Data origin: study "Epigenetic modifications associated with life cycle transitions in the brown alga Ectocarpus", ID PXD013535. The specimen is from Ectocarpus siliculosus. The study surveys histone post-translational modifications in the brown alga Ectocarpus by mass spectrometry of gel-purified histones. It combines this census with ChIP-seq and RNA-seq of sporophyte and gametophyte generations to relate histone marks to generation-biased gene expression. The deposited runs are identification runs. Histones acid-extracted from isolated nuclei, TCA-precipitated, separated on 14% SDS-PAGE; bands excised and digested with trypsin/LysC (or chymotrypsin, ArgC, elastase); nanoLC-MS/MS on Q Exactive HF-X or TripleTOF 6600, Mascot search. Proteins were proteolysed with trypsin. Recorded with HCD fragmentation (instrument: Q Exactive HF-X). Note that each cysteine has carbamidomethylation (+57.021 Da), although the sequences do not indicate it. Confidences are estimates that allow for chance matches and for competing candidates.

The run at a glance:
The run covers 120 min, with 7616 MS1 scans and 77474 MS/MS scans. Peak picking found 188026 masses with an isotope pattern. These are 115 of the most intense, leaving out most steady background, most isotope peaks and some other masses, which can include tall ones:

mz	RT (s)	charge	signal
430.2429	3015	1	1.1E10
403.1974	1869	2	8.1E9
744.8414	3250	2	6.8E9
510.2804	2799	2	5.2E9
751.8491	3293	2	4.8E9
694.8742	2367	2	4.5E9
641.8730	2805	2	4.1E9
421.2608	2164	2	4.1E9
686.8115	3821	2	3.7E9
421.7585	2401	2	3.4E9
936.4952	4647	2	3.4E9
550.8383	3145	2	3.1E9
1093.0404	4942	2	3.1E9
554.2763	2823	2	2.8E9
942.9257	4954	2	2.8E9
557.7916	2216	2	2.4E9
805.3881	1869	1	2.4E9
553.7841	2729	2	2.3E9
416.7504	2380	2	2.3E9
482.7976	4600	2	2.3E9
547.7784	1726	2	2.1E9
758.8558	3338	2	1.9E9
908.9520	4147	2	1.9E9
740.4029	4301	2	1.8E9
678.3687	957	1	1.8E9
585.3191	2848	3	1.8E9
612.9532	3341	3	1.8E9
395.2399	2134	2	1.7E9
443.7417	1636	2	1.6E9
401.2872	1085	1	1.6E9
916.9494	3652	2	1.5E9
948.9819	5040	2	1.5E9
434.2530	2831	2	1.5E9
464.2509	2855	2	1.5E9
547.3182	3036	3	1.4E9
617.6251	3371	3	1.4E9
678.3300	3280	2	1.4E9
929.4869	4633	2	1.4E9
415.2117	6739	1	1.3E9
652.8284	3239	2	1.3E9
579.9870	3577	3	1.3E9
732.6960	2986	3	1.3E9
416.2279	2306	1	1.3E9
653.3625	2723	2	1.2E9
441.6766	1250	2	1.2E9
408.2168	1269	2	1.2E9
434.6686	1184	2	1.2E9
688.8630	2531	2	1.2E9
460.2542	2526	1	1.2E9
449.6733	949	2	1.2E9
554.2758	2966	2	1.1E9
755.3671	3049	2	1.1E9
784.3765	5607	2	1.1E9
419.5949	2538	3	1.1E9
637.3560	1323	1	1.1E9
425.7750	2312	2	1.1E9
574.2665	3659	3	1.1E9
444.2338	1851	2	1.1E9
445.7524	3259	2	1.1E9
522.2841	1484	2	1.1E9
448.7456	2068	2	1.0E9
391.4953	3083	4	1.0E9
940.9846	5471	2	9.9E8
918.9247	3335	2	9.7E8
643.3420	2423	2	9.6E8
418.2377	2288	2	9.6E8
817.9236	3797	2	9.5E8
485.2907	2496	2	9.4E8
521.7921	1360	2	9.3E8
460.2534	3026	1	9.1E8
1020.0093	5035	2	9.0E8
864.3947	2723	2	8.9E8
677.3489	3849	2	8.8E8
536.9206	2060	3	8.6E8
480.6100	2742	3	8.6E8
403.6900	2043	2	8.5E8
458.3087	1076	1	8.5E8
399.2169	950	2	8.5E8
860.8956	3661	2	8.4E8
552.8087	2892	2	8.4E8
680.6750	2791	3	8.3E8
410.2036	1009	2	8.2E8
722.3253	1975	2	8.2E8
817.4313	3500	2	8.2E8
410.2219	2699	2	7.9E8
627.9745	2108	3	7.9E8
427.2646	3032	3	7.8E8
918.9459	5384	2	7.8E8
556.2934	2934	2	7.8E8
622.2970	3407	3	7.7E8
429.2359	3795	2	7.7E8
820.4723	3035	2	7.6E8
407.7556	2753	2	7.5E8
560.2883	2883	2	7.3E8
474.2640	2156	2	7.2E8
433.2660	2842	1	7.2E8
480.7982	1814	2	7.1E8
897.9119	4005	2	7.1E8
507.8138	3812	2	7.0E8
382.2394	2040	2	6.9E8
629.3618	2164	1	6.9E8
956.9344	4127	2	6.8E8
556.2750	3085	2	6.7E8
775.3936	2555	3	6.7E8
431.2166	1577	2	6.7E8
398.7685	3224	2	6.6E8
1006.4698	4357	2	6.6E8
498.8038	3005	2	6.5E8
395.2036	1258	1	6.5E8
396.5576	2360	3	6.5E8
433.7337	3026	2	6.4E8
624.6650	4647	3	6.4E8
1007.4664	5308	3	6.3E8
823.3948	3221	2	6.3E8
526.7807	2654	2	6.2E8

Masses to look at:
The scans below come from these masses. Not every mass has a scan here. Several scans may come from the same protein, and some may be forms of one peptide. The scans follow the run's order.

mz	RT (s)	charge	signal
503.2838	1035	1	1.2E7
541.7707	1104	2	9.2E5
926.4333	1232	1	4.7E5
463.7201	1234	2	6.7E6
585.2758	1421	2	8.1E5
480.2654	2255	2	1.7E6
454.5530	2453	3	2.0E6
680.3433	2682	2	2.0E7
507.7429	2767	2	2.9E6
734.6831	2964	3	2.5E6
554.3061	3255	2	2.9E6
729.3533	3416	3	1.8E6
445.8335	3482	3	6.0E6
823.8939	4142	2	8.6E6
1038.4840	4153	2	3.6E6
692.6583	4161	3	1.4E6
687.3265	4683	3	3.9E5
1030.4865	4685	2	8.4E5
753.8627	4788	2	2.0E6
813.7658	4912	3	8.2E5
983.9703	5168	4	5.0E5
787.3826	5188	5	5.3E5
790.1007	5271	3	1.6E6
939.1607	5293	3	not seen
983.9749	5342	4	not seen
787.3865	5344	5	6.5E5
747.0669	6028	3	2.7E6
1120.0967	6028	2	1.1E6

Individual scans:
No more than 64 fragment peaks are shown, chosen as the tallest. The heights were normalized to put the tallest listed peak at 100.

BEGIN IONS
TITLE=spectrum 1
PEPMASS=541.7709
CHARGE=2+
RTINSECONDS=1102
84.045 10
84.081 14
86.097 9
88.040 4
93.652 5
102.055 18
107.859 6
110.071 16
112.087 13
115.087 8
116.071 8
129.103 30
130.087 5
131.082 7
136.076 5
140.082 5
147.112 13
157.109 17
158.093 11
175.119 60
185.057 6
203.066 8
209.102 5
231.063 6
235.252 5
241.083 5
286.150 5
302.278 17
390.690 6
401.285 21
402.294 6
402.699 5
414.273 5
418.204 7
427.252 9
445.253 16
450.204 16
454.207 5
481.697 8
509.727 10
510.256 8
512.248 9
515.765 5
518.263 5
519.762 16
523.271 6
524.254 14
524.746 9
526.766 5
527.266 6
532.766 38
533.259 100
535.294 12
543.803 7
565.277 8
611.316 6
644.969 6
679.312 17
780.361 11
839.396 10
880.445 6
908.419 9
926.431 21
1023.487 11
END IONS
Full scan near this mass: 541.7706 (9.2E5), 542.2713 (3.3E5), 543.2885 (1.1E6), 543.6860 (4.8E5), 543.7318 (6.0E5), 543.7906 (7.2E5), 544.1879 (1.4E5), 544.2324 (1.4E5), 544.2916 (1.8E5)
What each peak is:
| m/z | ion |
|---|---|
| 533.259 | p-NH3++ |
| 175.119 | y1 |
| 532.766 | p-H2O++ |
| 926.431 | y8 |
| 157.109 | y1-H2O |
| 679.312 | b6 |
| 112.087 | imm. R-NH3 |
| 158.093 | y1-NH3 |
| 780.361 | b7 |
| 839.396 | y7 |
| 84.045 | imm. Q-NH3 |
| 908.419 | b8 |
| 565.277 | b5 |
| 418.204 | b4 |
| 390.690 | b7++ |
| 286.150 | y2-NH3 |
| 518.263 | y4 |
Call: RSSSFNTQR
Assignment confidence: very high, 99%

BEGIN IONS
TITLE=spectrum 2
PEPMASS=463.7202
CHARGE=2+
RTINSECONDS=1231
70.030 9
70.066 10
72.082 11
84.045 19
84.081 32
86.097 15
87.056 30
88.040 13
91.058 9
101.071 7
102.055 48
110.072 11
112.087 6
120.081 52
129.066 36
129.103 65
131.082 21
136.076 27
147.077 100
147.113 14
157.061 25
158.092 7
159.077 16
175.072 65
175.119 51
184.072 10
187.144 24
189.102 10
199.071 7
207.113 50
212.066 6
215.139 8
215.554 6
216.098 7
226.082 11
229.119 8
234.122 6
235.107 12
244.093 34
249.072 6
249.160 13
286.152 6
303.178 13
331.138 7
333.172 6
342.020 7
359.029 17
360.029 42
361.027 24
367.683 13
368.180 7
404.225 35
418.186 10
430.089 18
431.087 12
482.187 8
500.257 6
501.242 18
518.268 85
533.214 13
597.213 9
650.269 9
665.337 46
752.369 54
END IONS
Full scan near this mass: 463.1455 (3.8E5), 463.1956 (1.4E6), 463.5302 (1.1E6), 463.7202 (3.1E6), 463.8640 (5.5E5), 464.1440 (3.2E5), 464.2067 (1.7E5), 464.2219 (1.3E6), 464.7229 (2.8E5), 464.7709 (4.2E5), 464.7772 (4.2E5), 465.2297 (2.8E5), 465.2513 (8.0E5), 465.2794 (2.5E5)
What each peak is:
| m/z | ion |
|---|---|
| 147.077 | a2 |
| 518.268 | y4 |
| 175.072 | b2 |
| 752.369 | y6 |
| 120.081 | imm. F |
| 175.119 | y1 |
| 207.113 | internal SF-CO |
| 665.337 | y5 |
| 404.225 | y3 |
| 244.093 | b3-H2O |
| 87.056 | imm. N |
| 157.061 | b2-H2O |
| 84.045 | imm. Q-NH3 |
| 501.242 | y4-NH3 |
| 303.178 | y2 |
| 367.683 | y6-H2O++ |
| 235.107 | internal SF |
| 158.092 | y1-NH3 |
| 101.071 | imm. Q |
| 216.098 | internal NT |
| 286.152 | y2-NH3 |
| 333.172 | y5++ |
| 500.257 | y4-H2O |
| 112.087 | imm. R-NH3 |
Call: SSSFNTQR
Assignment confidence: very high, 99%

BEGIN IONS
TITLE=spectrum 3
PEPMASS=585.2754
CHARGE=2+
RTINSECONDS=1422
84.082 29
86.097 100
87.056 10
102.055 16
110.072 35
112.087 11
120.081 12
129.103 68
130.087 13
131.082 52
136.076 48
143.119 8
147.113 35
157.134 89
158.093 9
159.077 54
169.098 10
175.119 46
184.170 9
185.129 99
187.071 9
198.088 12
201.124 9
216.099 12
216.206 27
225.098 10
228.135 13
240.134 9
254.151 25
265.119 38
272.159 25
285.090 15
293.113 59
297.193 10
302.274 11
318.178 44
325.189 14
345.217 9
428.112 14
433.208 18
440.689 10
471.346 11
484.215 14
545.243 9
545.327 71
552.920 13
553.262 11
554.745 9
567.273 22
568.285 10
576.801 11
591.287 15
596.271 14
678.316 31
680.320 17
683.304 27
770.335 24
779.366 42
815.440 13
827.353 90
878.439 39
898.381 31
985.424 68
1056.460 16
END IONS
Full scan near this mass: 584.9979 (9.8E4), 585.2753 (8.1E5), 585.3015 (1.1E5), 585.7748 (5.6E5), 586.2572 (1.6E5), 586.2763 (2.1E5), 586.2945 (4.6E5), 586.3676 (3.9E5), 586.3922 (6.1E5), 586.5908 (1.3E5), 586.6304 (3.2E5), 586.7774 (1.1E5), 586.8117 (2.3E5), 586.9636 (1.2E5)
What each peak is:
| m/z | ion |
|---|---|
| 86.097 | imm. L/I |
| 185.129 | b2 |
| 827.353 | y9 |
| 157.134 | a2 |
| 129.103 | y1-H2O |
| 985.424 | y11 |
| 159.077 | internal AS |
| 131.082 | internal AS-CO |
| 136.076 | imm. Y |
| 318.178 | y4 |
| 147.113 | y1 |
| 898.381 | y10 |
| 84.082 | imm. K-NH3 |
| 683.304 | y7 |
| 254.151 | b3-H2O |
| 272.159 | b3 |
| 770.335 | y8 |
| 433.208 | y5 |
| 1056.460 | y12 |
| 325.189 | b4-H2O |
| 484.215 | y11-H2O++ |
| 596.271 | y6 |
| 130.087 | y1-NH3 |
| 198.088 | internal SAG-H2O |
| 216.099 | internal SAG |
| 440.689 | y10-H2O++ |
Call: LASAGSSYDGGGK
Assignment confidence: very high, 99%

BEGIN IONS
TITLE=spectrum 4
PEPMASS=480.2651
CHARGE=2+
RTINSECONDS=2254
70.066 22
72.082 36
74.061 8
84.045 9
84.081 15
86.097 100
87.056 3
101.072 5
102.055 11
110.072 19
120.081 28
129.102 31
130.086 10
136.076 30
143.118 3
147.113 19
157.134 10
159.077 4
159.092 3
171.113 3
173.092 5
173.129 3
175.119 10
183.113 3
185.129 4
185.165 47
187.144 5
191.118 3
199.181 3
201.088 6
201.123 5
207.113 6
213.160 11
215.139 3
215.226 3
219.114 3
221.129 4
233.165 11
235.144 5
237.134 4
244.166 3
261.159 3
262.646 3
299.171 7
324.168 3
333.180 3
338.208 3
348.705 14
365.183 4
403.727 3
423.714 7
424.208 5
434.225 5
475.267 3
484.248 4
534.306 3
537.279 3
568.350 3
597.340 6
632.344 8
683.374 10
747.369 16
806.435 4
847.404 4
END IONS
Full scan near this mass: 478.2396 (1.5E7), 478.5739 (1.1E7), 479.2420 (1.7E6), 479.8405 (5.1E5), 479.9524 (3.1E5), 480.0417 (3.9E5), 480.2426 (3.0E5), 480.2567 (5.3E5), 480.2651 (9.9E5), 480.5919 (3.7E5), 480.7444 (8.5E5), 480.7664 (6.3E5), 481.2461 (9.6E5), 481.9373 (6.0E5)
What each peak is:
| m/z | ion |
|---|---|
| 86.097 | imm. L/I |
| 185.165 | a2 |
| 72.082 | imm. V |
| 129.102 | y1-H2O |
| 70.066 | imm. P |
| 147.113 | y1 |
| 747.369 | y7 |
| 84.081 | imm. K-NH3 |
| 213.160 | b2 |
| 130.086 | y1-NH3 |
| 683.374 | y7-CH4SO |
| 632.344 | y6 |
| 201.123 | y2-NH3 |
| 365.183 | y3 |
Call: LVDGPLM[Oxidation]AK
Assignment confidence: low, 50%
Other possibilities: other [low, 50%]

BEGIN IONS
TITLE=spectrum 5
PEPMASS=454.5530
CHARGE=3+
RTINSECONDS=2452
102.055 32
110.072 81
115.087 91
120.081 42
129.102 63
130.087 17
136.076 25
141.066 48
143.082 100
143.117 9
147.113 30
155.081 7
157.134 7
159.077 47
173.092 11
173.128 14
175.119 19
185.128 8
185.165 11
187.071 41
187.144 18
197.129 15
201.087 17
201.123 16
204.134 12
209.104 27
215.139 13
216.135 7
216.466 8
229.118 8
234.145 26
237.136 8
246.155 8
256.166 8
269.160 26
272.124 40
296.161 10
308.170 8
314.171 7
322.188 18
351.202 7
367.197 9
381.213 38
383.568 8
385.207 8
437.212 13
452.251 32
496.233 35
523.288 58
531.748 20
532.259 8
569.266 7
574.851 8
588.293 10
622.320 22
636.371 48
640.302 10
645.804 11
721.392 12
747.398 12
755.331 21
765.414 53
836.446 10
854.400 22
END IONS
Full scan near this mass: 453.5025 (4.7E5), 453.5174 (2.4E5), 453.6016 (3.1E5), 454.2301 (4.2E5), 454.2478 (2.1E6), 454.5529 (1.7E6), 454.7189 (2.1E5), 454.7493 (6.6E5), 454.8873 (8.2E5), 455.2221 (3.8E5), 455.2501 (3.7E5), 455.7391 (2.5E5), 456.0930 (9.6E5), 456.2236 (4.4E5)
What each peak is:
| m/z | ion |
|---|---|
| 110.072 | imm. H |
| 159.077 | a2 |
| 187.071 | b2 |
| 496.233 | y9++ |
| 102.055 | imm. E |
| 269.160 | y2 |
| 854.400 | y8 |
| 755.331 | y7 |
| 531.748 | y10++ |
| 322.188 | internal IAH |
| 437.212 | internal DIAH |
| 645.804 | y12++ |
| 640.302 | y6 |
| 588.293 | y11++ |
| 308.170 | internal AHV |
| 569.266 | y5 |
Call: ADIAHVDAGNEHL
Assignment confidence: very high, 99%
Probable second peptide in the scan: AAELAAFSK (2+, m/z 454.25): b2 143.082, y1 147.113, y2 234.145, b3 272.124, y3 381.213, b4 385.207, y4 452.251, y5 523.288, y6 636.371, y7 765.414, y8 836.446

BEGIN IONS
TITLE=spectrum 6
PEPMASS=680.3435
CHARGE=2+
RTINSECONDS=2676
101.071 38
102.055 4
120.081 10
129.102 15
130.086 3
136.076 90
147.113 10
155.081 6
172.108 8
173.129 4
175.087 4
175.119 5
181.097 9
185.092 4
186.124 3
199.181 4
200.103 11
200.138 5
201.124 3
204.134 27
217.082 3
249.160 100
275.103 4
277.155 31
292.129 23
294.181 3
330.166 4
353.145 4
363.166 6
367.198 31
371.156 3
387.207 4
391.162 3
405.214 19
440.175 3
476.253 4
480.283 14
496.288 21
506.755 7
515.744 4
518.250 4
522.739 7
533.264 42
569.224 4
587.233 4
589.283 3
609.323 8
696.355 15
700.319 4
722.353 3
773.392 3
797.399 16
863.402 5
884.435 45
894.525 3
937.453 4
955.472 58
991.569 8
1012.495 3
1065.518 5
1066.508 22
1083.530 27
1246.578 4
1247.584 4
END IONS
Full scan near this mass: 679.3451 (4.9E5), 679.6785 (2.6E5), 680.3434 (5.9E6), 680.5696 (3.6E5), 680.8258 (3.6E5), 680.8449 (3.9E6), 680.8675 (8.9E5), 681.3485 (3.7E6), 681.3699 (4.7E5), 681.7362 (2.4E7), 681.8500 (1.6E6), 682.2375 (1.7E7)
What each peak is:
| m/z | ion |
|---|---|
| 249.160 | a2 |
| 136.076 | imm. Y |
| 955.472 | y9 |
| 884.435 | y8 |
| 533.264 | y10-H2O++ |
| 101.071 | imm. Q |
| 367.198 | y3 |
| 277.155 | b2 |
| 1083.530 | y10 |
| 204.134 | y2 |
| 292.129 | internal YQ |
| 1066.508 | y10-NH3 |
| 405.214 | b3 |
| 797.399 | y7 |
| 696.355 | y6 |
| 129.102 | y1-H2O |
| 480.283 | y4 |
| 200.103 | internal QA |
| 147.113 | y1 |
| 172.108 | internal QA-CO |
| 609.323 | y5 |
| 363.166 | internal YQA |
| 1065.518 | y10-H2O |
| 102.055 | imm. E |
| 476.253 | b4 |
| 330.166 | internal SEL |
| 186.124 | y2-H2O |
| 130.086 | y1-NH3 |
| 217.082 | internal SE |
Call: LYQASTSELYGK
Assignment confidence: very high, 99%

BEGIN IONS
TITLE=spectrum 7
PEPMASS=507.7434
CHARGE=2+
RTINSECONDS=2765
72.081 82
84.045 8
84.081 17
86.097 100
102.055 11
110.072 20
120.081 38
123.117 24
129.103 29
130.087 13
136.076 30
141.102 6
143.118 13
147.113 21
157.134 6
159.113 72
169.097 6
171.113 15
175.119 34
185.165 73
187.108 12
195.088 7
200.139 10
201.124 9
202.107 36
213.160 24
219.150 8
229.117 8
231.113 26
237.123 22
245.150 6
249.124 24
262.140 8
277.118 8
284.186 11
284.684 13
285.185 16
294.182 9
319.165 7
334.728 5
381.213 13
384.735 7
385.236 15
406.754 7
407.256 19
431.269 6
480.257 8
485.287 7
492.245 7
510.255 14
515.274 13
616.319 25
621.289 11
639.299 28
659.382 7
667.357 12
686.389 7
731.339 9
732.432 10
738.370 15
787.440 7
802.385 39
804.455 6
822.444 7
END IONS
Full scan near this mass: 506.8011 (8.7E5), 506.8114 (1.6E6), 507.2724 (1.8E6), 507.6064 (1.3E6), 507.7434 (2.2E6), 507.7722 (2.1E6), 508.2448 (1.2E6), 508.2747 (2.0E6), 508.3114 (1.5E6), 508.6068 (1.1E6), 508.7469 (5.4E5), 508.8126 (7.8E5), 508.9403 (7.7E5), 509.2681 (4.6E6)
What each peak is:
| m/z | ion |
|---|---|
| 72.081 | imm. V |
| 120.081 | imm. F |
| 129.103 | y1-H2O |
| 639.299 | y5 |
| 249.124 | a2 |
| 147.113 | y1 |
| 84.081 | imm. K-NH3 |
| 738.370 | y6 |
| 510.255 | y4 |
| 381.213 | y3 |
| 130.087 | y1-NH3 |
| 621.289 | y5-H2O |
| 102.055 | a1 |
| 294.182 | y2 |
| 84.045 | imm. E-H2O |
| 277.118 | b2 |
| 492.245 | y4-H2O |
Call: EFVEESFK
Assignment confidence: very high, 99%

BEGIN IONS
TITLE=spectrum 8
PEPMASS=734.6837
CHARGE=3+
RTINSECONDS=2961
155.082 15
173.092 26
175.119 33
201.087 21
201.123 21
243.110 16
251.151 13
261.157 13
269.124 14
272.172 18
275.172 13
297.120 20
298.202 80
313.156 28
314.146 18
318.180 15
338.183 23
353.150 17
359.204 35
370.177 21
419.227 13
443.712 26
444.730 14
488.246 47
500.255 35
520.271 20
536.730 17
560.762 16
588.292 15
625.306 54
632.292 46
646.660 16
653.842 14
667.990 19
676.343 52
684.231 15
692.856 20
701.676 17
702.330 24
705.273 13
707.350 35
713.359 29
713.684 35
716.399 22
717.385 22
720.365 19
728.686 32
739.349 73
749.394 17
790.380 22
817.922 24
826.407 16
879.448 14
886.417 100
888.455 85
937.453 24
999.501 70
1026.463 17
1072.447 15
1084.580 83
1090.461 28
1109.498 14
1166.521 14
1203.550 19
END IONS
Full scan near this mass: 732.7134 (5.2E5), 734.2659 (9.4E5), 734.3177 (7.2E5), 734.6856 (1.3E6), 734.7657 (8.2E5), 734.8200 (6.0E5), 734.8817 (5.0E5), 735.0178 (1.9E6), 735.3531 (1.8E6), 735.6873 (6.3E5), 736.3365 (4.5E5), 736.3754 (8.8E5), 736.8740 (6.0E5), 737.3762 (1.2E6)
What each peak is:
| m/z | ion |
|---|---|
| 886.417 | y7 |
| 739.349 | y6 |
| 999.501 | y8 |
| 625.306 | y5 |
| 488.246 | y4 |
| 359.204 | y3 |
| 500.255 | y8++ |
| 175.119 | y1 |
| 728.686 | p-H2O+++ |
| 313.156 | y5++ |
| 1090.461 | b10 |
| 173.092 | a2 |
| 443.712 | y7++ |
| 817.922 | y14++ |
| 370.177 | y6++ |
| 201.087 | b2 |
| 692.856 | y12++ |
| 667.990 | y17+++ |
| 1203.550 | b11 |
| 272.172 | y2 |
| 1026.463 | b10-CH4SO |
| 749.394 | y13++ |
| 536.730 | b10-H2O++ |
| 1072.447 | b10-H2O |
| 251.151 | internal HL |
| 705.273 | b6 |
Call: EAYGM[Oxidation]HLTNGILFNHESPR
Assignment confidence: very high, 99%
Probable second peptide in the scan: M[Oxidation]GPGGDFNPEFQR (2+, m/z 734.32): y5 676.343, y6 790.380, y7 937.453, y9 1109.498, y10 1166.521

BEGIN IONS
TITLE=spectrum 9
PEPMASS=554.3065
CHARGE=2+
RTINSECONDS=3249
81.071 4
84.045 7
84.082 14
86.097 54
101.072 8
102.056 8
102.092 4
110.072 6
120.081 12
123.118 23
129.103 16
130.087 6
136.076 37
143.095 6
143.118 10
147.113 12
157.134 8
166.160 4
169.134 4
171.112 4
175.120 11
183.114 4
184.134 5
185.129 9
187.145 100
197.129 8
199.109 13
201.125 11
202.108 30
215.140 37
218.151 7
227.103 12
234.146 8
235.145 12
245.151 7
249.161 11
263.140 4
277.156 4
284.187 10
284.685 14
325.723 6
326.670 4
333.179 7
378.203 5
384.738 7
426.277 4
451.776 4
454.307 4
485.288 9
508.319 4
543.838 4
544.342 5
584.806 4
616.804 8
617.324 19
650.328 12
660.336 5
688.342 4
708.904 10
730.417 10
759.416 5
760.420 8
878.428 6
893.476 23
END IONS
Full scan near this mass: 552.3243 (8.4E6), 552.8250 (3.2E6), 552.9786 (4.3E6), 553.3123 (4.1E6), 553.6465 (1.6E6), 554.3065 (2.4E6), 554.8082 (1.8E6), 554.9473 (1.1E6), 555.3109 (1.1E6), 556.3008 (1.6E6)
What each peak is:
| m/z | ion |
|---|---|
| 187.145 | a2 |
| 86.097 | imm. L/I |
| 136.076 | imm. Y |
| 215.140 | b2 |
| 893.476 | y8 |
| 617.324 | y6 |
| 129.103 | y1-H2O |
| 84.082 | imm. K-NH3 |
| 147.113 | y1 |
| 249.161 | internal IY-CO |
| 201.125 | y2-NH3 |
| 143.118 | internal LG-CO |
| 730.417 | y7 |
| 197.129 | b2-H2O |
| 218.151 | y2 |
| 333.179 | y3 |
| 130.087 | y1-NH3 |
| 378.203 | b3 |
| 277.156 | internal IY |
| 171.112 | internal LG |
Call: TIYLGNLDAK
Assignment confidence: very high, 99%

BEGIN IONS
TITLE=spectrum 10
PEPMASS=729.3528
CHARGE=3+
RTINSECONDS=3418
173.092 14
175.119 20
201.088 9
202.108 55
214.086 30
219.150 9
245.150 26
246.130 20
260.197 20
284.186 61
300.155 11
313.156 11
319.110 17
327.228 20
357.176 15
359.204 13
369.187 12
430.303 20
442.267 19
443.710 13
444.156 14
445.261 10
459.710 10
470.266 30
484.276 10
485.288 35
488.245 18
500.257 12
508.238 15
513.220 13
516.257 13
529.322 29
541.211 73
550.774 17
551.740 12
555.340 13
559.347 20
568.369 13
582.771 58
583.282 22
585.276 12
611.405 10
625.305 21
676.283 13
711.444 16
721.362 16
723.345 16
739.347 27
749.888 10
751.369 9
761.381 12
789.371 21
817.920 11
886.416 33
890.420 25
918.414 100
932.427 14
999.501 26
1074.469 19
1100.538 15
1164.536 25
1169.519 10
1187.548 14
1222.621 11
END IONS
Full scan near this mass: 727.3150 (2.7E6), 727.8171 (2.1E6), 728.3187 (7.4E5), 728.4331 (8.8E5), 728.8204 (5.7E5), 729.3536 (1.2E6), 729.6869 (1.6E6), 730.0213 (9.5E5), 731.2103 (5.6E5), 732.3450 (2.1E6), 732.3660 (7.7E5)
Compared with scan 8, this peptide measures about 15.99 Da lighter. Recurring here: scan 8's y5, y5++, y6, y7, y7++, y8, y8++ and y14++. Shifted by that mass: that scan's b10 to 1074.469, b11 to 1187.548.
What each peak is:
| m/z | ion |
|---|---|
| 886.416 | y7 |
| 739.347 | y6 |
| 999.501 | y8 |
| 625.305 | y5 |
| 175.119 | y1 |
| 1074.469 | b10 |
| 488.245 | y4 |
| 723.345 | p-H2O+++ |
| 173.092 | a2 |
| 1187.548 | b11 |
| 443.710 | y7++ |
| 359.204 | y3 |
| 500.257 | y8++ |
| 585.276 | b11-H2O++ |
| 313.156 | y5++ |
| 817.920 | y14++ |
| 201.088 | b2 |
Call: EAYGMHLTNGILFNHESPR
Assignment confidence: very high, 98%

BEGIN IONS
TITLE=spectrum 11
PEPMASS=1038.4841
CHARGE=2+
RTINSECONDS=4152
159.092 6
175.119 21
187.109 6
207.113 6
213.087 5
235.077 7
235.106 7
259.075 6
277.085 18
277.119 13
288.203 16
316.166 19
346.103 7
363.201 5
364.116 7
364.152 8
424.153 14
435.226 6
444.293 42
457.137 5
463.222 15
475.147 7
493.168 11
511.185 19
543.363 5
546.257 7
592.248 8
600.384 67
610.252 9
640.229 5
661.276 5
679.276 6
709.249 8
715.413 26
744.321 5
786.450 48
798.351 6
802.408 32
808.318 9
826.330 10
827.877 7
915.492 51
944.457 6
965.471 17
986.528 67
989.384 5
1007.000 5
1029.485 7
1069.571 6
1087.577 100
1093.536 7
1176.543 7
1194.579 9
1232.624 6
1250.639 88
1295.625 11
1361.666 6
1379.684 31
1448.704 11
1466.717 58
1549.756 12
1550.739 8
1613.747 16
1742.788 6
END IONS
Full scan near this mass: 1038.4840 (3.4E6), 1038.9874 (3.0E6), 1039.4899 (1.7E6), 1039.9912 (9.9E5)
What each peak is:
| m/z | ion |
|---|---|
| 1087.577 | y11 |
| 1250.639 | y12 |
| 986.528 | y10 |
| 600.384 | y6 |
| 1466.717 | y14 |
| 915.492 | y9 |
| 786.450 | y8 |
| 444.293 | y4 |
| 1379.684 | y13 |
| 715.413 | y7 |
| 175.119 | y1 |
| 511.185 | internal SFEM[Oxidation] |
| 316.166 | b3-H2O |
| 277.085 | internal EM[Oxidation] |
| 1613.747 | y15 |
| 288.203 | y2 |
| 463.222 | b4 |
| 424.153 | internal FEM[Oxidation] |
| 277.119 | internal FE |
| 1549.756 | y15-CH4SO |
| 1448.704 | y14-H2O |
| 826.330 | b7 |
| 808.318 | b7-H2O |
| 610.252 | b5 |
| 364.152 | internal SFE |
| 592.248 | b5-H2O |
| 235.106 | internal SF |
| 235.077 | internal M[Oxidation]S |
| 364.116 | internal EM[Oxidation]S |
| 546.257 | b5-CH4SO |
| 1029.485 | p-H2O++ |
| 259.075 | internal EM[Oxidation]-H2O |
| 679.276 | b6-H2O |
| 187.109 | b2 |
| 435.226 | a4 |
| 1742.788 | y16 |
| 207.113 | internal SF-CO |
| 1232.624 | y12-H2O |
| 1069.571 | y11-H2O |
| 1361.666 | y13-H2O |
| 543.363 | y5 |
Call: VSFEM[Oxidation]SEYTAEADGVGVLR
Assignment confidence: very high, 99%

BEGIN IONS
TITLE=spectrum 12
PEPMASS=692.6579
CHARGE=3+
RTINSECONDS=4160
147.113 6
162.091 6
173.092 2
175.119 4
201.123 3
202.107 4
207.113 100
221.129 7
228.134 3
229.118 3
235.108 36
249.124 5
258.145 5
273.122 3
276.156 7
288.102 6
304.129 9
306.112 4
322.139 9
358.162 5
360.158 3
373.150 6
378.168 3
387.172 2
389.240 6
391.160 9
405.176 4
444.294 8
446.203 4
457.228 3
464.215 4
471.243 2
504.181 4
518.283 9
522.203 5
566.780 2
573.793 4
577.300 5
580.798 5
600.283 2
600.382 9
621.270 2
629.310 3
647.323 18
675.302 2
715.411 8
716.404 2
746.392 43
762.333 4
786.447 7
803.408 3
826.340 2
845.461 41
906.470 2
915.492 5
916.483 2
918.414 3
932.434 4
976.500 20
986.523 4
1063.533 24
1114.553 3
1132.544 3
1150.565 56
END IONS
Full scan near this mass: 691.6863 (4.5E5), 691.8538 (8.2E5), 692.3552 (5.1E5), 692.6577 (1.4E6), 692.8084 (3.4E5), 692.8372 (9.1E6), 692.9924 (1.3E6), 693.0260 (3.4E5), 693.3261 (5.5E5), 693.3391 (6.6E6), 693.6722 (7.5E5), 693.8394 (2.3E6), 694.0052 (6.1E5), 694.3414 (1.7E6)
The same neutral mass as scan 11, at another charge and at about the same time. Recurring here: that scan's y1, y4, y6, y7, y8, y9 and y10.
What each peak is:
| m/z | ion |
|---|---|
| 600.382 | y6 |
| 444.294 | y4 |
| 715.411 | y7 |
| 786.447 | y8 |
| 915.492 | y9 |
| 175.119 | y1 |
| 762.333 | b7-CH4SO |
| 986.523 | y10 |
Call: VSFEM[Oxidation]SEYTAEADGVGVLR
Assignment confidence: high, 90%
Probable second peptide in the scan: SFSSMVVEEIEK (2+, m/z 692.84): y1 147.113, b2 235.108, y2 276.156, b3 322.139, y3 389.240, y4 518.283, y5 647.323, y6 746.392, y7 845.461, y8 976.500, y9 1063.533, y10 1150.565

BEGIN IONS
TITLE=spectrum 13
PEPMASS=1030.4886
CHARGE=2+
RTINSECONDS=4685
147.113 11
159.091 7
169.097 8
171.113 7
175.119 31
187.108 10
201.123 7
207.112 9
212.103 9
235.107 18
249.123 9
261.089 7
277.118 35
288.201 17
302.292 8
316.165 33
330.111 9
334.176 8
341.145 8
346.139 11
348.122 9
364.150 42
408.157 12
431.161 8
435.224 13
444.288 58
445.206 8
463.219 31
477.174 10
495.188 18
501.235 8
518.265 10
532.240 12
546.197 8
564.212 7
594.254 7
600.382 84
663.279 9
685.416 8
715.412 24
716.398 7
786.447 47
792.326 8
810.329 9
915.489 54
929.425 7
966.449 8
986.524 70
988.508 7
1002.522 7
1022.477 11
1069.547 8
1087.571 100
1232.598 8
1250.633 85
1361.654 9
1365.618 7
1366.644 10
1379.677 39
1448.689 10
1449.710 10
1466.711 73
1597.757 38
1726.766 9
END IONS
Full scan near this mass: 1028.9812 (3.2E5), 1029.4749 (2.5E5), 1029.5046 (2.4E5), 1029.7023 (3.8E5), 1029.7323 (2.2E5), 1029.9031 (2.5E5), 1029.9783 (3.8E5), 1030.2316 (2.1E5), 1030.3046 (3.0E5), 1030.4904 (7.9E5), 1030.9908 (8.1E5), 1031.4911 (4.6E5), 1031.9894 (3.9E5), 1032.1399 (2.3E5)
Against scan 12, the neutral mass is about 15.99 Da lighter. The peaks in common include scan 12's y1, y4, y6, y7, y8, y9 and y10.
What each peak is:
| m/z | ion |
|---|---|
| 1087.571 | y11 |
| 1250.633 | y12 |
| 600.382 | y6 |
| 1466.711 | y14 |
| 986.524 | y10 |
| 444.288 | y4 |
| 915.489 | y9 |
| 786.447 | y8 |
| 364.150 | internal SFE |
| 1379.677 | y13 |
| 1597.757 | y15 |
| 277.118 | internal FE |
| 316.165 | b3-H2O |
| 175.119 | y1 |
| 463.219 | b4 |
| 715.412 | y7 |
| 235.107 | internal SF |
| 495.188 | internal SFEM |
| 288.201 | y2 |
| 435.224 | a4 |
| 408.157 | internal FEM |
| 346.139 | internal SFE-H2O |
| 1448.689 | y14-H2O |
| 187.108 | b2 |
| 207.112 | internal SF-CO |
| 249.123 | internal FE-CO |
| 810.329 | b7 |
| 1361.654 | y13-H2O |
| 348.122 | internal EMS |
| 663.279 | b6-H2O |
| 330.111 | internal EMS-H2O |
| 169.097 | b2-H2O |
| 334.176 | b3 |
| 1069.547 | y11-H2O |
| 445.206 | b4-H2O |
| 792.326 | b7-H2O |
| 261.089 | internal EM |
| 594.254 | b5 |
Call: VSFEMSEYTAEADGVGVLR
Assignment confidence: very high, 99%

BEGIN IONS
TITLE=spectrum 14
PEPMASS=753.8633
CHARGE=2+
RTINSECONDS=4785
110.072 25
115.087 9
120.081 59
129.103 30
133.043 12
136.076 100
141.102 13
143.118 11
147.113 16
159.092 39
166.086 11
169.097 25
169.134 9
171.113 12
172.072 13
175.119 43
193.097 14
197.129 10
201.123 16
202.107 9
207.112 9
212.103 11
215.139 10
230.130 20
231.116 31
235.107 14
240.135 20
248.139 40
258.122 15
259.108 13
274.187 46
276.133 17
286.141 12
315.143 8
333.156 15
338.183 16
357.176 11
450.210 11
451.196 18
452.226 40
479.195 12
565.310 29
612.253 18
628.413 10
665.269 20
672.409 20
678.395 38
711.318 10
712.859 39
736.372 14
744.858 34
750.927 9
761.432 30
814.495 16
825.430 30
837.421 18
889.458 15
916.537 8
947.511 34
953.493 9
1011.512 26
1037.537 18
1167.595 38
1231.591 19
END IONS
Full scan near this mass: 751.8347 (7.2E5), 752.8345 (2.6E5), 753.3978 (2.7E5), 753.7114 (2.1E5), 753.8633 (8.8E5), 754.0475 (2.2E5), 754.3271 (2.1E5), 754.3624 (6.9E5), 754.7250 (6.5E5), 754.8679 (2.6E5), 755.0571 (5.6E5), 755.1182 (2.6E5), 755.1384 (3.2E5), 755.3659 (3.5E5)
What each peak is:
| m/z | ion |
|---|---|
| 136.076 | imm. Y |
| 120.081 | imm. F |
| 175.119 | y1 |
| 452.226 | y3 |
| 248.139 | a2 |
| 159.092 | imm. W |
| 1167.595 | y9-CH4SO |
| 678.395 | y5 |
| 947.511 | y7-CH4SO |
| 744.858 | p-H2O++ |
| 825.430 | y6 |
| 761.432 | y6-CH4SO |
| 565.310 | y4 |
| 1011.512 | y7 |
| 665.269 | b5-NH3 |
| 1231.591 | y9 |
| 276.133 | b2 |
| 338.183 | y2 |
| 258.122 | b2-H2O |
| 333.156 | b3 |
| 259.108 | b2-NH3 |
| 479.195 | b4-NH3 |
| 315.143 | b3-H2O |
Call: QFGYWM[Oxidation]LINYR
Assignment confidence: very high, 99%

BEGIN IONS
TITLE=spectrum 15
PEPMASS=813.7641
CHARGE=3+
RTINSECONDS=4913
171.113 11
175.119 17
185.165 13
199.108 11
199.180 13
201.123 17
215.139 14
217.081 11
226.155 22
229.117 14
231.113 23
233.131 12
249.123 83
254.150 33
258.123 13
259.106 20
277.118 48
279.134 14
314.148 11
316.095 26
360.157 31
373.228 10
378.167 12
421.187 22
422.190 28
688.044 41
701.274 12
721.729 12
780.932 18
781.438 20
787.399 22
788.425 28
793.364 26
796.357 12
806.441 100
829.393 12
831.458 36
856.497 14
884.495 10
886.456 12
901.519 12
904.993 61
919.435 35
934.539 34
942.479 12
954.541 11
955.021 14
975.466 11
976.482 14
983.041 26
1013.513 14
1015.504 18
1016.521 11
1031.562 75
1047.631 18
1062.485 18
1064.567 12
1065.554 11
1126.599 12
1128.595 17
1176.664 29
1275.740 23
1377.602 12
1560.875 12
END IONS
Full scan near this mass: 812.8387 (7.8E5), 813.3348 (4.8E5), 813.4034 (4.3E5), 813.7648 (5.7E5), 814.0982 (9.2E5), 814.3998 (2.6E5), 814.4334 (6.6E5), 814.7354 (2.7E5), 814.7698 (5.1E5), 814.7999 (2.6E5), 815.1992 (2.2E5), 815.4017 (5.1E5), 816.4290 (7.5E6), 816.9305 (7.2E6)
What each peak is:
| m/z | ion |
|---|---|
| 806.441 | y8 |
| 249.123 | a2 |
| 1031.562 | y20++ |
| 904.993 | y17++ |
| 277.118 | b2 |
| 688.044 | y20+++ |
| 831.458 | y16++ |
| 934.539 | y9 |
| 254.150 | internal PGV |
| 360.157 | b3-H2O |
| 1176.664 | y11 |
| 788.425 | y8-H2O |
| 983.041 | y19++ |
| 1275.740 | y12 |
| 226.155 | internal KP |
| 781.438 | y15++ iso1 |
| 259.106 | b2-H2O |
| 1047.631 | y10 |
| 780.932 | y15++ |
| 201.123 | y4-NH3++ |
| 229.117 | internal EV |
| 721.729 | y21+++ |
| 1560.875 | y15 |
| 378.167 | b3 |
| 954.541 | y18++ |
| 199.108 | internal TP |
| 171.113 | internal GL |
Call: EFTPGVFTGEVVEIKPSGFTGLK
Assignment confidence: very high, 99%

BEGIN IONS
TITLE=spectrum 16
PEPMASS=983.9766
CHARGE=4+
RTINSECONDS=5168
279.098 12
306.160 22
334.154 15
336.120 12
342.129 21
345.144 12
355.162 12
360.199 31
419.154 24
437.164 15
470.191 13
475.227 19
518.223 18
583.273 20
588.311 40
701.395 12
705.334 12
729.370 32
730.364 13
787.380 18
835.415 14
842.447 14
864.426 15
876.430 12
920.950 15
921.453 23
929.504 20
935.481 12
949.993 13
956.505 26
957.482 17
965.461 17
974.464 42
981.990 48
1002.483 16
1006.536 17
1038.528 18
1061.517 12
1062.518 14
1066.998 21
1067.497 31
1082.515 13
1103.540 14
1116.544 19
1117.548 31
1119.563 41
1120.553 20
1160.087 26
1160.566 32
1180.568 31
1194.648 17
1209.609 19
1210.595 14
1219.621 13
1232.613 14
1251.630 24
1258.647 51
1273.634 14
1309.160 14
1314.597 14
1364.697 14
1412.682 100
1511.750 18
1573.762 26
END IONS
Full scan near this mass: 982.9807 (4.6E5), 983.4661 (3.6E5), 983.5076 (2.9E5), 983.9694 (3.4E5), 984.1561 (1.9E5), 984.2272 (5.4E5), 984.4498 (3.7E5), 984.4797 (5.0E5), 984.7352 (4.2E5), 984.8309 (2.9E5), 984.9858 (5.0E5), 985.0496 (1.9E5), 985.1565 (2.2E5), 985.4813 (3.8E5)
What each peak is:
| m/z | ion |
|---|---|
| 1119.563 | y10 |
| 729.370 | y7 |
| 1067.497 | b18++ iso1 |
| 1180.568 | b20++ |
| 1573.762 | y14 |
| 956.505 | y9 |
| 1160.087 | y20++ |
| 921.453 | b16++ iso1 |
| 342.129 | internal PDE |
| 1066.998 | b18++ |
| 1116.544 | b19++ |
| 787.380 | y14++ |
| 965.461 | y17++ |
| 1002.483 | b17++ |
| 920.950 | b16++ |
| 1103.540 | y19++ |
| 842.447 | y8 |
| 470.191 | internal QPDE |
| 1219.621 | y21-H2O++ |
| 336.120 | internal YGD |
Call: LHYGDLTDSTNLM[Oxidation]HIIYEVQPDEIYNLGAMSHVK
Assignment confidence: high, 90%

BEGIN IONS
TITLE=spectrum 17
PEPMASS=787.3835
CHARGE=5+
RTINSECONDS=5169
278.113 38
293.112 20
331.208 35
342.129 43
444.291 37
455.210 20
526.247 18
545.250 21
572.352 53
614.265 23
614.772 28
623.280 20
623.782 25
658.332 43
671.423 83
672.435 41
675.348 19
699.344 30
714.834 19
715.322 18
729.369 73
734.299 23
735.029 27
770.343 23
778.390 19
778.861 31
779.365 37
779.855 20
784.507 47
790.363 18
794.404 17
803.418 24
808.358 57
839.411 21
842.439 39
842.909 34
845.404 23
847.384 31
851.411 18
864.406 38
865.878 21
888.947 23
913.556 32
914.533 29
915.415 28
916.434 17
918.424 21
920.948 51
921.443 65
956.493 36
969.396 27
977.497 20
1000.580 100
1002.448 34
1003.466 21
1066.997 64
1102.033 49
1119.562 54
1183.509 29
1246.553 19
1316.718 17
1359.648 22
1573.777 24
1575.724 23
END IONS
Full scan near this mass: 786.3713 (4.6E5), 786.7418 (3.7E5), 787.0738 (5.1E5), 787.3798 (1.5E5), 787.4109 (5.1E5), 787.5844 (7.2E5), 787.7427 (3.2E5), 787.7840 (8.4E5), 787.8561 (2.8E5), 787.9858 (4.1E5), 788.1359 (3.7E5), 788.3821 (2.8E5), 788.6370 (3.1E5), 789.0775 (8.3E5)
Same neutral mass as scan 16, in a different charge state and at about the same time. The peaks in common include scan 16's b16++, b18++, y7, y8, y9, y10 and y14.
What each peak is:
| m/z | ion |
|---|---|
| 729.369 | y7 |
| 921.443 | b16++ iso1 |
| 1066.997 | b18++ |
| 1119.562 | y10 |
| 920.948 | b16++ |
| 342.129 | internal PDE |
| 842.439 | y8 |
| 864.406 | b15++ |
| 779.365 | y14-NH3++ iso1 |
| 956.493 | y9 |
| 1002.448 | b9 |
| 842.909 | y15-NH3++ |
| 778.861 | y14-NH3++ |
| 699.344 | b6 |
| 915.415 | b8 |
| 1573.777 | y14 |
| 455.210 | internal PDEI |
| 778.390 | y14-H2O++ |
| 851.411 | y15++ |
Call: LHYGDLTDSTNLM[Oxidation]HIIYEVQPDEIYNLGAMSHVK
Assignment confidence: high, 90%
Probable second peptide in the scan: CRDILQQEDSLSEIVQLVGR (3+, m/z 786.74): y3 331.208, y4 444.291, b4 545.250, y5 572.352, b5 658.332, y7 784.507, y9 1000.580

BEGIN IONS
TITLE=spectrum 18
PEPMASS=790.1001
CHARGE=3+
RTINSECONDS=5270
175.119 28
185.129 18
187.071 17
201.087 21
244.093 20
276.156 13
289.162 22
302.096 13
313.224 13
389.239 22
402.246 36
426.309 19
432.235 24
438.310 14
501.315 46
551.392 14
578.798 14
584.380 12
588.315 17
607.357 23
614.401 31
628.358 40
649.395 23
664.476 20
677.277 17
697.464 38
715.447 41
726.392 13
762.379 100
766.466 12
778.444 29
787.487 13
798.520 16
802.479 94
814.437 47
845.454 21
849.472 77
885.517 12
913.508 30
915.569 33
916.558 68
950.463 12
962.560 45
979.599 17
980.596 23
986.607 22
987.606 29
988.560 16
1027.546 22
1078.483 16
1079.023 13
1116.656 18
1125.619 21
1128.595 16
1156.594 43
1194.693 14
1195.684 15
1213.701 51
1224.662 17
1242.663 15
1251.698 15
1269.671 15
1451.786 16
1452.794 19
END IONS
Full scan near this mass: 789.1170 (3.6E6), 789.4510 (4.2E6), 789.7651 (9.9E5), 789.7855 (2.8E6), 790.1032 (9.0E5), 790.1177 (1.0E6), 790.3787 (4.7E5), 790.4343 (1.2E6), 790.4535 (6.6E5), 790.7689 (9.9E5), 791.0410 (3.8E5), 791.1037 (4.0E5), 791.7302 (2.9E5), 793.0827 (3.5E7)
What each peak is:
| m/z | ion |
|---|---|
| 849.472 | y7 |
| 962.560 | y8 |
| 697.464 | b7 |
| 778.444 | y6 |
| 649.395 | y5 |
| 389.239 | y3 |
| 1125.619 | y9 |
| 426.309 | b4 |
| 1224.662 | b13-H2O |
| 798.520 | b8 |
| 1242.663 | b13 |
| 1269.671 | y11 |
| 313.224 | b3 |
| 276.156 | y2 |
| 584.380 | b6 |
Call: KAIITGITGQDGSYLAEFLLEK picked at isotope +1
Assignment confidence: very high, 99%

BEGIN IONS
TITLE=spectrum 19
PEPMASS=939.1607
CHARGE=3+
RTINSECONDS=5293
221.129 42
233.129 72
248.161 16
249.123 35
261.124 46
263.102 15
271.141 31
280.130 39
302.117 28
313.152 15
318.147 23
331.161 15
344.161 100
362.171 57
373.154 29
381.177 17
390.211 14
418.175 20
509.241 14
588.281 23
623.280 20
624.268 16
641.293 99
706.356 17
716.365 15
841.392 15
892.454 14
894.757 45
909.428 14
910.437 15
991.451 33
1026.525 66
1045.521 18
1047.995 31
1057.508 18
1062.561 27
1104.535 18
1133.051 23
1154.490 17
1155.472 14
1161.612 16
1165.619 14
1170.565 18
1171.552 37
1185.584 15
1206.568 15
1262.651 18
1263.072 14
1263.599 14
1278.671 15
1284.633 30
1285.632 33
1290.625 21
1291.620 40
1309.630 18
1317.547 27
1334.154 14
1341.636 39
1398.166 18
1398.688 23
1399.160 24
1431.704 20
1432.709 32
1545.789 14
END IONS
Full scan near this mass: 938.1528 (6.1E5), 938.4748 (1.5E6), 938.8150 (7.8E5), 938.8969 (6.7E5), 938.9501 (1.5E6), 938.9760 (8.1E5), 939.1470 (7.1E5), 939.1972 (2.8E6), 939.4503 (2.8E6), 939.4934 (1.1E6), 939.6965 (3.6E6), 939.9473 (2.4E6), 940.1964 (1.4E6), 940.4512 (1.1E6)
What each peak is: nothing assigned
Call: no confident match

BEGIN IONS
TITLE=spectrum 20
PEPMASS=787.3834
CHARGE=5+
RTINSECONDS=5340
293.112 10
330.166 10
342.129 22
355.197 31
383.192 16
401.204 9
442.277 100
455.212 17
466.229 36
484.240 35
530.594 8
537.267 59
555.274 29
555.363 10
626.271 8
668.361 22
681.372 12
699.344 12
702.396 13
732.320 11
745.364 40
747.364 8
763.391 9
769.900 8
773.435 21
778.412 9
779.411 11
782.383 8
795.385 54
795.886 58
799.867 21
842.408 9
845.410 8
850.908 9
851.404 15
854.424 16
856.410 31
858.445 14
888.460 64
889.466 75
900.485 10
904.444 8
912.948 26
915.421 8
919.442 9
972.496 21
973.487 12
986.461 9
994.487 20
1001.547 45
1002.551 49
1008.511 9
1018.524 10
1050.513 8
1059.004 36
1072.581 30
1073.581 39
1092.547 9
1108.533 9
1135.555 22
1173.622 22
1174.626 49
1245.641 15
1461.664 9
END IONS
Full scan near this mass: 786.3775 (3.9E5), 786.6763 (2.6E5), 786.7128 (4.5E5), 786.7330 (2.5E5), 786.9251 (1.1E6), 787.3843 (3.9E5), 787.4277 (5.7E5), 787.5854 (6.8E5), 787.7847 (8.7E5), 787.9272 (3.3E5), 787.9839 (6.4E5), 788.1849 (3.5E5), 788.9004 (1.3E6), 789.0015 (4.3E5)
What each peak is:
| m/z | ion |
|---|---|
| 795.886 | y14++ iso1 |
| 795.385 | y14++ |
| 745.364 | y7 |
| 1059.004 | b18++ |
| 856.410 | b15++ |
| 912.948 | b16++ |
| 1135.555 | y10 |
| 342.129 | internal PDE |
| 799.867 | b14++ |
| 972.496 | y9 |
| 994.487 | b17++ |
| 455.212 | internal PDEI |
| 851.404 | y15-NH3++ iso1 |
| 858.445 | y8 |
| 973.487 | y17++ |
| 699.344 | b6 |
| 681.372 | y7-CH4SO |
| 732.320 | internal PDEIYN |
| 330.166 | internal DLT |
| 763.391 | y14-CH4SO++ |
| 1108.533 | b19++ |
| 850.908 | y15-NH3++ |
| 1461.664 | b13 |
| 915.421 | b8 |
| 782.383 | b7-H2O |
| 530.594 | y14+++ |
| 904.444 | b16-NH3++ |
Call: LHYGDLTDSTNLMHIIYEVQPDEIYNLGAM[Oxidation]SHVK
Assignment confidence: high, 90%

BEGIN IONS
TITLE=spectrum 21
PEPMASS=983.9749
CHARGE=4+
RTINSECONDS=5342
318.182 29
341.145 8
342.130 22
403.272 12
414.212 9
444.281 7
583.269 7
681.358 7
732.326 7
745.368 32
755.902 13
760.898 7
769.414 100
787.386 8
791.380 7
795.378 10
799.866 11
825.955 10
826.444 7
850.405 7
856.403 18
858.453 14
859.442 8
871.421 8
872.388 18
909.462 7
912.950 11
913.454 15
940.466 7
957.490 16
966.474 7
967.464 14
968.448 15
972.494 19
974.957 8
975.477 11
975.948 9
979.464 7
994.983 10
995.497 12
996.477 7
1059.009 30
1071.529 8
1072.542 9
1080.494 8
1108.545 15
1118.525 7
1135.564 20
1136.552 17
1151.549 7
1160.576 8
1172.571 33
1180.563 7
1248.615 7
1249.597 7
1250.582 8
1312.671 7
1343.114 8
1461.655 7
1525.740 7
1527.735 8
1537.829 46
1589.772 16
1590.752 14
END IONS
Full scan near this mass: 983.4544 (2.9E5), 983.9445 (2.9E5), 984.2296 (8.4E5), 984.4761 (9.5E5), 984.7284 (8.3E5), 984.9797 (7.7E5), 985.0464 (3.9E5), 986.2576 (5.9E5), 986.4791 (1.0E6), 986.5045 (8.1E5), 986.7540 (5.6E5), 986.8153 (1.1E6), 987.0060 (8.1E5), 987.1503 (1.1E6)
Same neutral mass as scan 20, in a different charge state and at about the same time. Recurring here: that scan's b16++, b18++, b19++, y7, y8, y9, y10 and y14++.
What each peak is:
| m/z | ion |
|---|---|
| 1172.571 | b20++ |
| 745.368 | y7 |
| 1059.009 | b18++ |
| 342.130 | internal PDE |
| 1135.564 | y10 |
| 972.494 | y9 |
| 856.403 | b15++ |
| 1589.772 | y14 |
| 1108.545 | b19++ |
| 913.454 | b16++ iso1 |
| 858.453 | y8 |
| 799.866 | b14++ |
| 912.950 | b16++ |
| 795.378 | y14++ |
| 414.212 | b3 |
| 1343.114 | b23++ |
| 341.145 | internal QPD |
| 1118.525 | y10-NH3 |
| 1461.655 | b13 |
| 979.464 | p-H2O++++ |
| 850.405 | y15-H2O++ |
Call: LHYGDLTDSTNLMHIIYEVQPDEIYNLGAM[Oxidation]SHVK
Assignment confidence: high, 90%

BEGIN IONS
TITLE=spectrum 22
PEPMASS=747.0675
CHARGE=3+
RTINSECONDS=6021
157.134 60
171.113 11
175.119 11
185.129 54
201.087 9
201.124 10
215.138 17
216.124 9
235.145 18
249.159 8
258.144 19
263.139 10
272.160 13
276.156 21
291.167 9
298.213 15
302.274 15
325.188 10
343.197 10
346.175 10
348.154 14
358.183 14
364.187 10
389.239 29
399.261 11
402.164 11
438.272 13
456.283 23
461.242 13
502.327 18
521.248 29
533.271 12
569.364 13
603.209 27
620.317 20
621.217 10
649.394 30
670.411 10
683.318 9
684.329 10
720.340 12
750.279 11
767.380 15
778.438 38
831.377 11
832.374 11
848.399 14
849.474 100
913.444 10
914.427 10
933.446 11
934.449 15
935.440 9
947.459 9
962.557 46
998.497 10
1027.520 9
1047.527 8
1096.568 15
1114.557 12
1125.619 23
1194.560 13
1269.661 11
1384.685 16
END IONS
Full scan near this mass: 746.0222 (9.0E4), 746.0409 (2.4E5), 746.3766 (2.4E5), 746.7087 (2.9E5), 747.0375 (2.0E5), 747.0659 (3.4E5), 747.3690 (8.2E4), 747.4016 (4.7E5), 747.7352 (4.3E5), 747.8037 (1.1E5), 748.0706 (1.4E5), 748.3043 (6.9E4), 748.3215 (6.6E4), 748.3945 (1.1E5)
What each peak is:
| m/z | ion |
|---|---|
| 849.474 | y7 |
| 157.134 | a2 |
| 185.129 | b2 |
| 962.557 | y8 |
| 778.438 | y6 |
| 649.394 | y5 |
| 389.239 | y3 |
| 1125.619 | y9 |
| 456.283 | b5 |
| 276.156 | y2 |
| 258.144 | y2-H2O |
| 502.327 | y4 |
| 215.138 | internal IT |
| 1384.685 | y12 |
| 298.213 | b3 |
| 1096.568 | b12-H2O |
| 348.154 | internal AEF |
| 272.160 | internal ITG |
| 461.242 | internal LAEF |
| 569.364 | b6 |
| 438.272 | b5-H2O |
| 171.113 | internal GI |
| 1269.661 | y11 |
| 402.164 | internal TGQD |
| 399.261 | b4 |
| 346.175 | internal SYL-H2O |
| 670.411 | b7 |
| 364.187 | internal SYL |
| 201.087 | internal AE |
Call: AIITGITGQDGSYLAEFLLEK
Assignment confidence: very high, 99%

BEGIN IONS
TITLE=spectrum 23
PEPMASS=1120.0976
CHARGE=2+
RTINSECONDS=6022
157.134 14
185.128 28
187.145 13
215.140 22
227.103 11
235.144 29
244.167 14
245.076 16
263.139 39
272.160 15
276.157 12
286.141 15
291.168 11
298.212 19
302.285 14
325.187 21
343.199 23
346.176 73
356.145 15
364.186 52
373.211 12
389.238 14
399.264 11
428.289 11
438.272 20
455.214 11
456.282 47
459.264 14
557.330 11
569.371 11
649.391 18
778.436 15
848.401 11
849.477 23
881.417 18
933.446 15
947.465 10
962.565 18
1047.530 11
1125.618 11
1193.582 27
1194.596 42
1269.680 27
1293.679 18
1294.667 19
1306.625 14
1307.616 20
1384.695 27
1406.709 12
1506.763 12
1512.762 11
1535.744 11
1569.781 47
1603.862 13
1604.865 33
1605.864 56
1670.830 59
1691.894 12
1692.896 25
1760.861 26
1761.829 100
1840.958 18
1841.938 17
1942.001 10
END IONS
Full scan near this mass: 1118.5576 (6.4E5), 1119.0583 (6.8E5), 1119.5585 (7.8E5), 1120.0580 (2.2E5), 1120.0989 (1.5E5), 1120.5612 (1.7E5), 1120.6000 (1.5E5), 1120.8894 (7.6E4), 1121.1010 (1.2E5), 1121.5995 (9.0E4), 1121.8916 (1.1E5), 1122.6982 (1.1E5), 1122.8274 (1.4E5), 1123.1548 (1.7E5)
The same neutral mass as scan 22, at another charge and at about the same time. Recurring here: scan 22's y3, y5, y6, y7, y8, y9, y11 and y12.
What each peak is:
| m/z | ion |
|---|---|
| 346.176 | internal SYL-H2O |
| 1670.830 | y15 |
| 364.186 | internal SYL |
| 1569.781 | y14 |
| 456.282 | b5 |
| 185.128 | b2 |
| 1269.680 | y11 |
| 1384.695 | y12 |
| 849.477 | y7 |
| 438.272 | b5-H2O |
| 298.212 | b3 |
| 962.565 | y8 |
| 1840.958 | y17 |
| 649.391 | y5 |
| 272.160 | internal ITG |
| 778.436 | y6 |
| 389.238 | y3 |
| 157.134 | a2 |
| 276.157 | y2 |
| 373.211 | internal TGIT |
| 1125.618 | y9 |
| 569.371 | b6 |
| 399.264 | b4 |
| 1512.762 | y13 |
| 428.289 | a5 |
| 1942.001 | y18 |
Call: AIITGITGQDGSYLAEFLLEK
Assignment confidence: very high, 99%

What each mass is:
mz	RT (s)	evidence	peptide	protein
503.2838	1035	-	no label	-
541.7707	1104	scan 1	RSSSFNTQR	GDP-mannose 4,6-dehydratase (D8LTN7)
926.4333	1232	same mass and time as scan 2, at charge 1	SSSFNTQR	GDP-mannose 4,6-dehydratase (D8LTN7)
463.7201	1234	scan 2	SSSFNTQR	GDP-mannose 4,6-dehydratase (D8LTN7)
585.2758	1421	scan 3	LASAGSSYDGGGK	G10 protein (D8LNR9)
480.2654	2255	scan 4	LVDGPLM[Oxidation]AK (only a guess)	G10 protein (D8LNR9), if the peptide is right
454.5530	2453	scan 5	ADIAHVDAGNEHL	a variant or close relative of GDP-mannose 4,6-dehydratase (D8LTN7)
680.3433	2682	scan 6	LYQASTSELYGK	GDP-mannose 4,6-dehydratase (D8LTN7)
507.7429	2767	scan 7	EFVEESFK	a variant or close relative of GDP-mannose 4,6-dehydratase (D8LTN7)
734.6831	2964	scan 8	EAYGM[Oxidation]HLTNGILFNHESPR	GDP-mannose 4,6-dehydratase (D8LTN7)
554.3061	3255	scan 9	TIYLGNLDAK	a variant or close relative of GDP-mannose 4,6-dehydratase (D8LTN7)
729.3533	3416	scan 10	EAYGMHLTNGILFNHESPR	GDP-mannose 4,6-dehydratase (D8LTN7)
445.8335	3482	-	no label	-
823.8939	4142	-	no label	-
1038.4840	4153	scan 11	VSFEM[Oxidation]SEYTAEADGVGVLR	GDP-mannose 4,6-dehydratase (D8LTN7)
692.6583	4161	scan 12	VSFEM[Oxidation]SEYTAEADGVGVLR	GDP-mannose 4,6-dehydratase (D8LTN7)
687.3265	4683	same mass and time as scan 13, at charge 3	VSFEMSEYTAEADGVGVLR	GDP-mannose 4,6-dehydratase (D8LTN7)
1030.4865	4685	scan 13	VSFEMSEYTAEADGVGVLR	GDP-mannose 4,6-dehydratase (D8LTN7)
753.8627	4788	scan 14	QFGYWM[Oxidation]LINYR	GDP-mannose 4,6-dehydratase (D8LTN7)
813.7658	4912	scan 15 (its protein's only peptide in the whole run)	EFTPGVFTGEVVEIKPSGFTGLK	Uncharacterized protein (D8LNZ0) (rests on one peptide)
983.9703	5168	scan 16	LHYGDLTDSTNLM[Oxidation]HIIYEVQPDEIYNLGAMSHVK	GDP-mannose 4,6-dehydratase (D8LTN7)
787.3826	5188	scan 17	LHYGDLTDSTNLM[Oxidation]HIIYEVQPDEIYNLGAMSHVK	GDP-mannose 4,6-dehydratase (D8LTN7)
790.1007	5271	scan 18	KAIITGITGQDGSYLAEFLLEK picked at isotope +1	GDP-mannose 4,6-dehydratase (D8LTN7)
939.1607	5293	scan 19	no label	-
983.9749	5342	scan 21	LHYGDLTDSTNLMHIIYEVQPDEIYNLGAM[Oxidation]SHVK	GDP-mannose 4,6-dehydratase (D8LTN7)
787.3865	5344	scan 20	LHYGDLTDSTNLMHIIYEVQPDEIYNLGAM[Oxidation]SHVK	GDP-mannose 4,6-dehydratase (D8LTN7)
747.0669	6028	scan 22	AIITGITGQDGSYLAEFLLEK	GDP-mannose 4,6-dehydratase (D8LTN7)
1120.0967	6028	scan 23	AIITGITGQDGSYLAEFLLEK	GDP-mannose 4,6-dehydratase (D8LTN7)

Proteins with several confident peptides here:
- Scans 1, 2, 5, 6, 7, 8, 9, 10, 11, 12, 13, 14, 16, 17, 18, 20, 21, 22 and 23: 12 peptides of GDP-mannose 4,6-dehydratase (Esi_0009_0070, D8LTN7) or of its close relatives.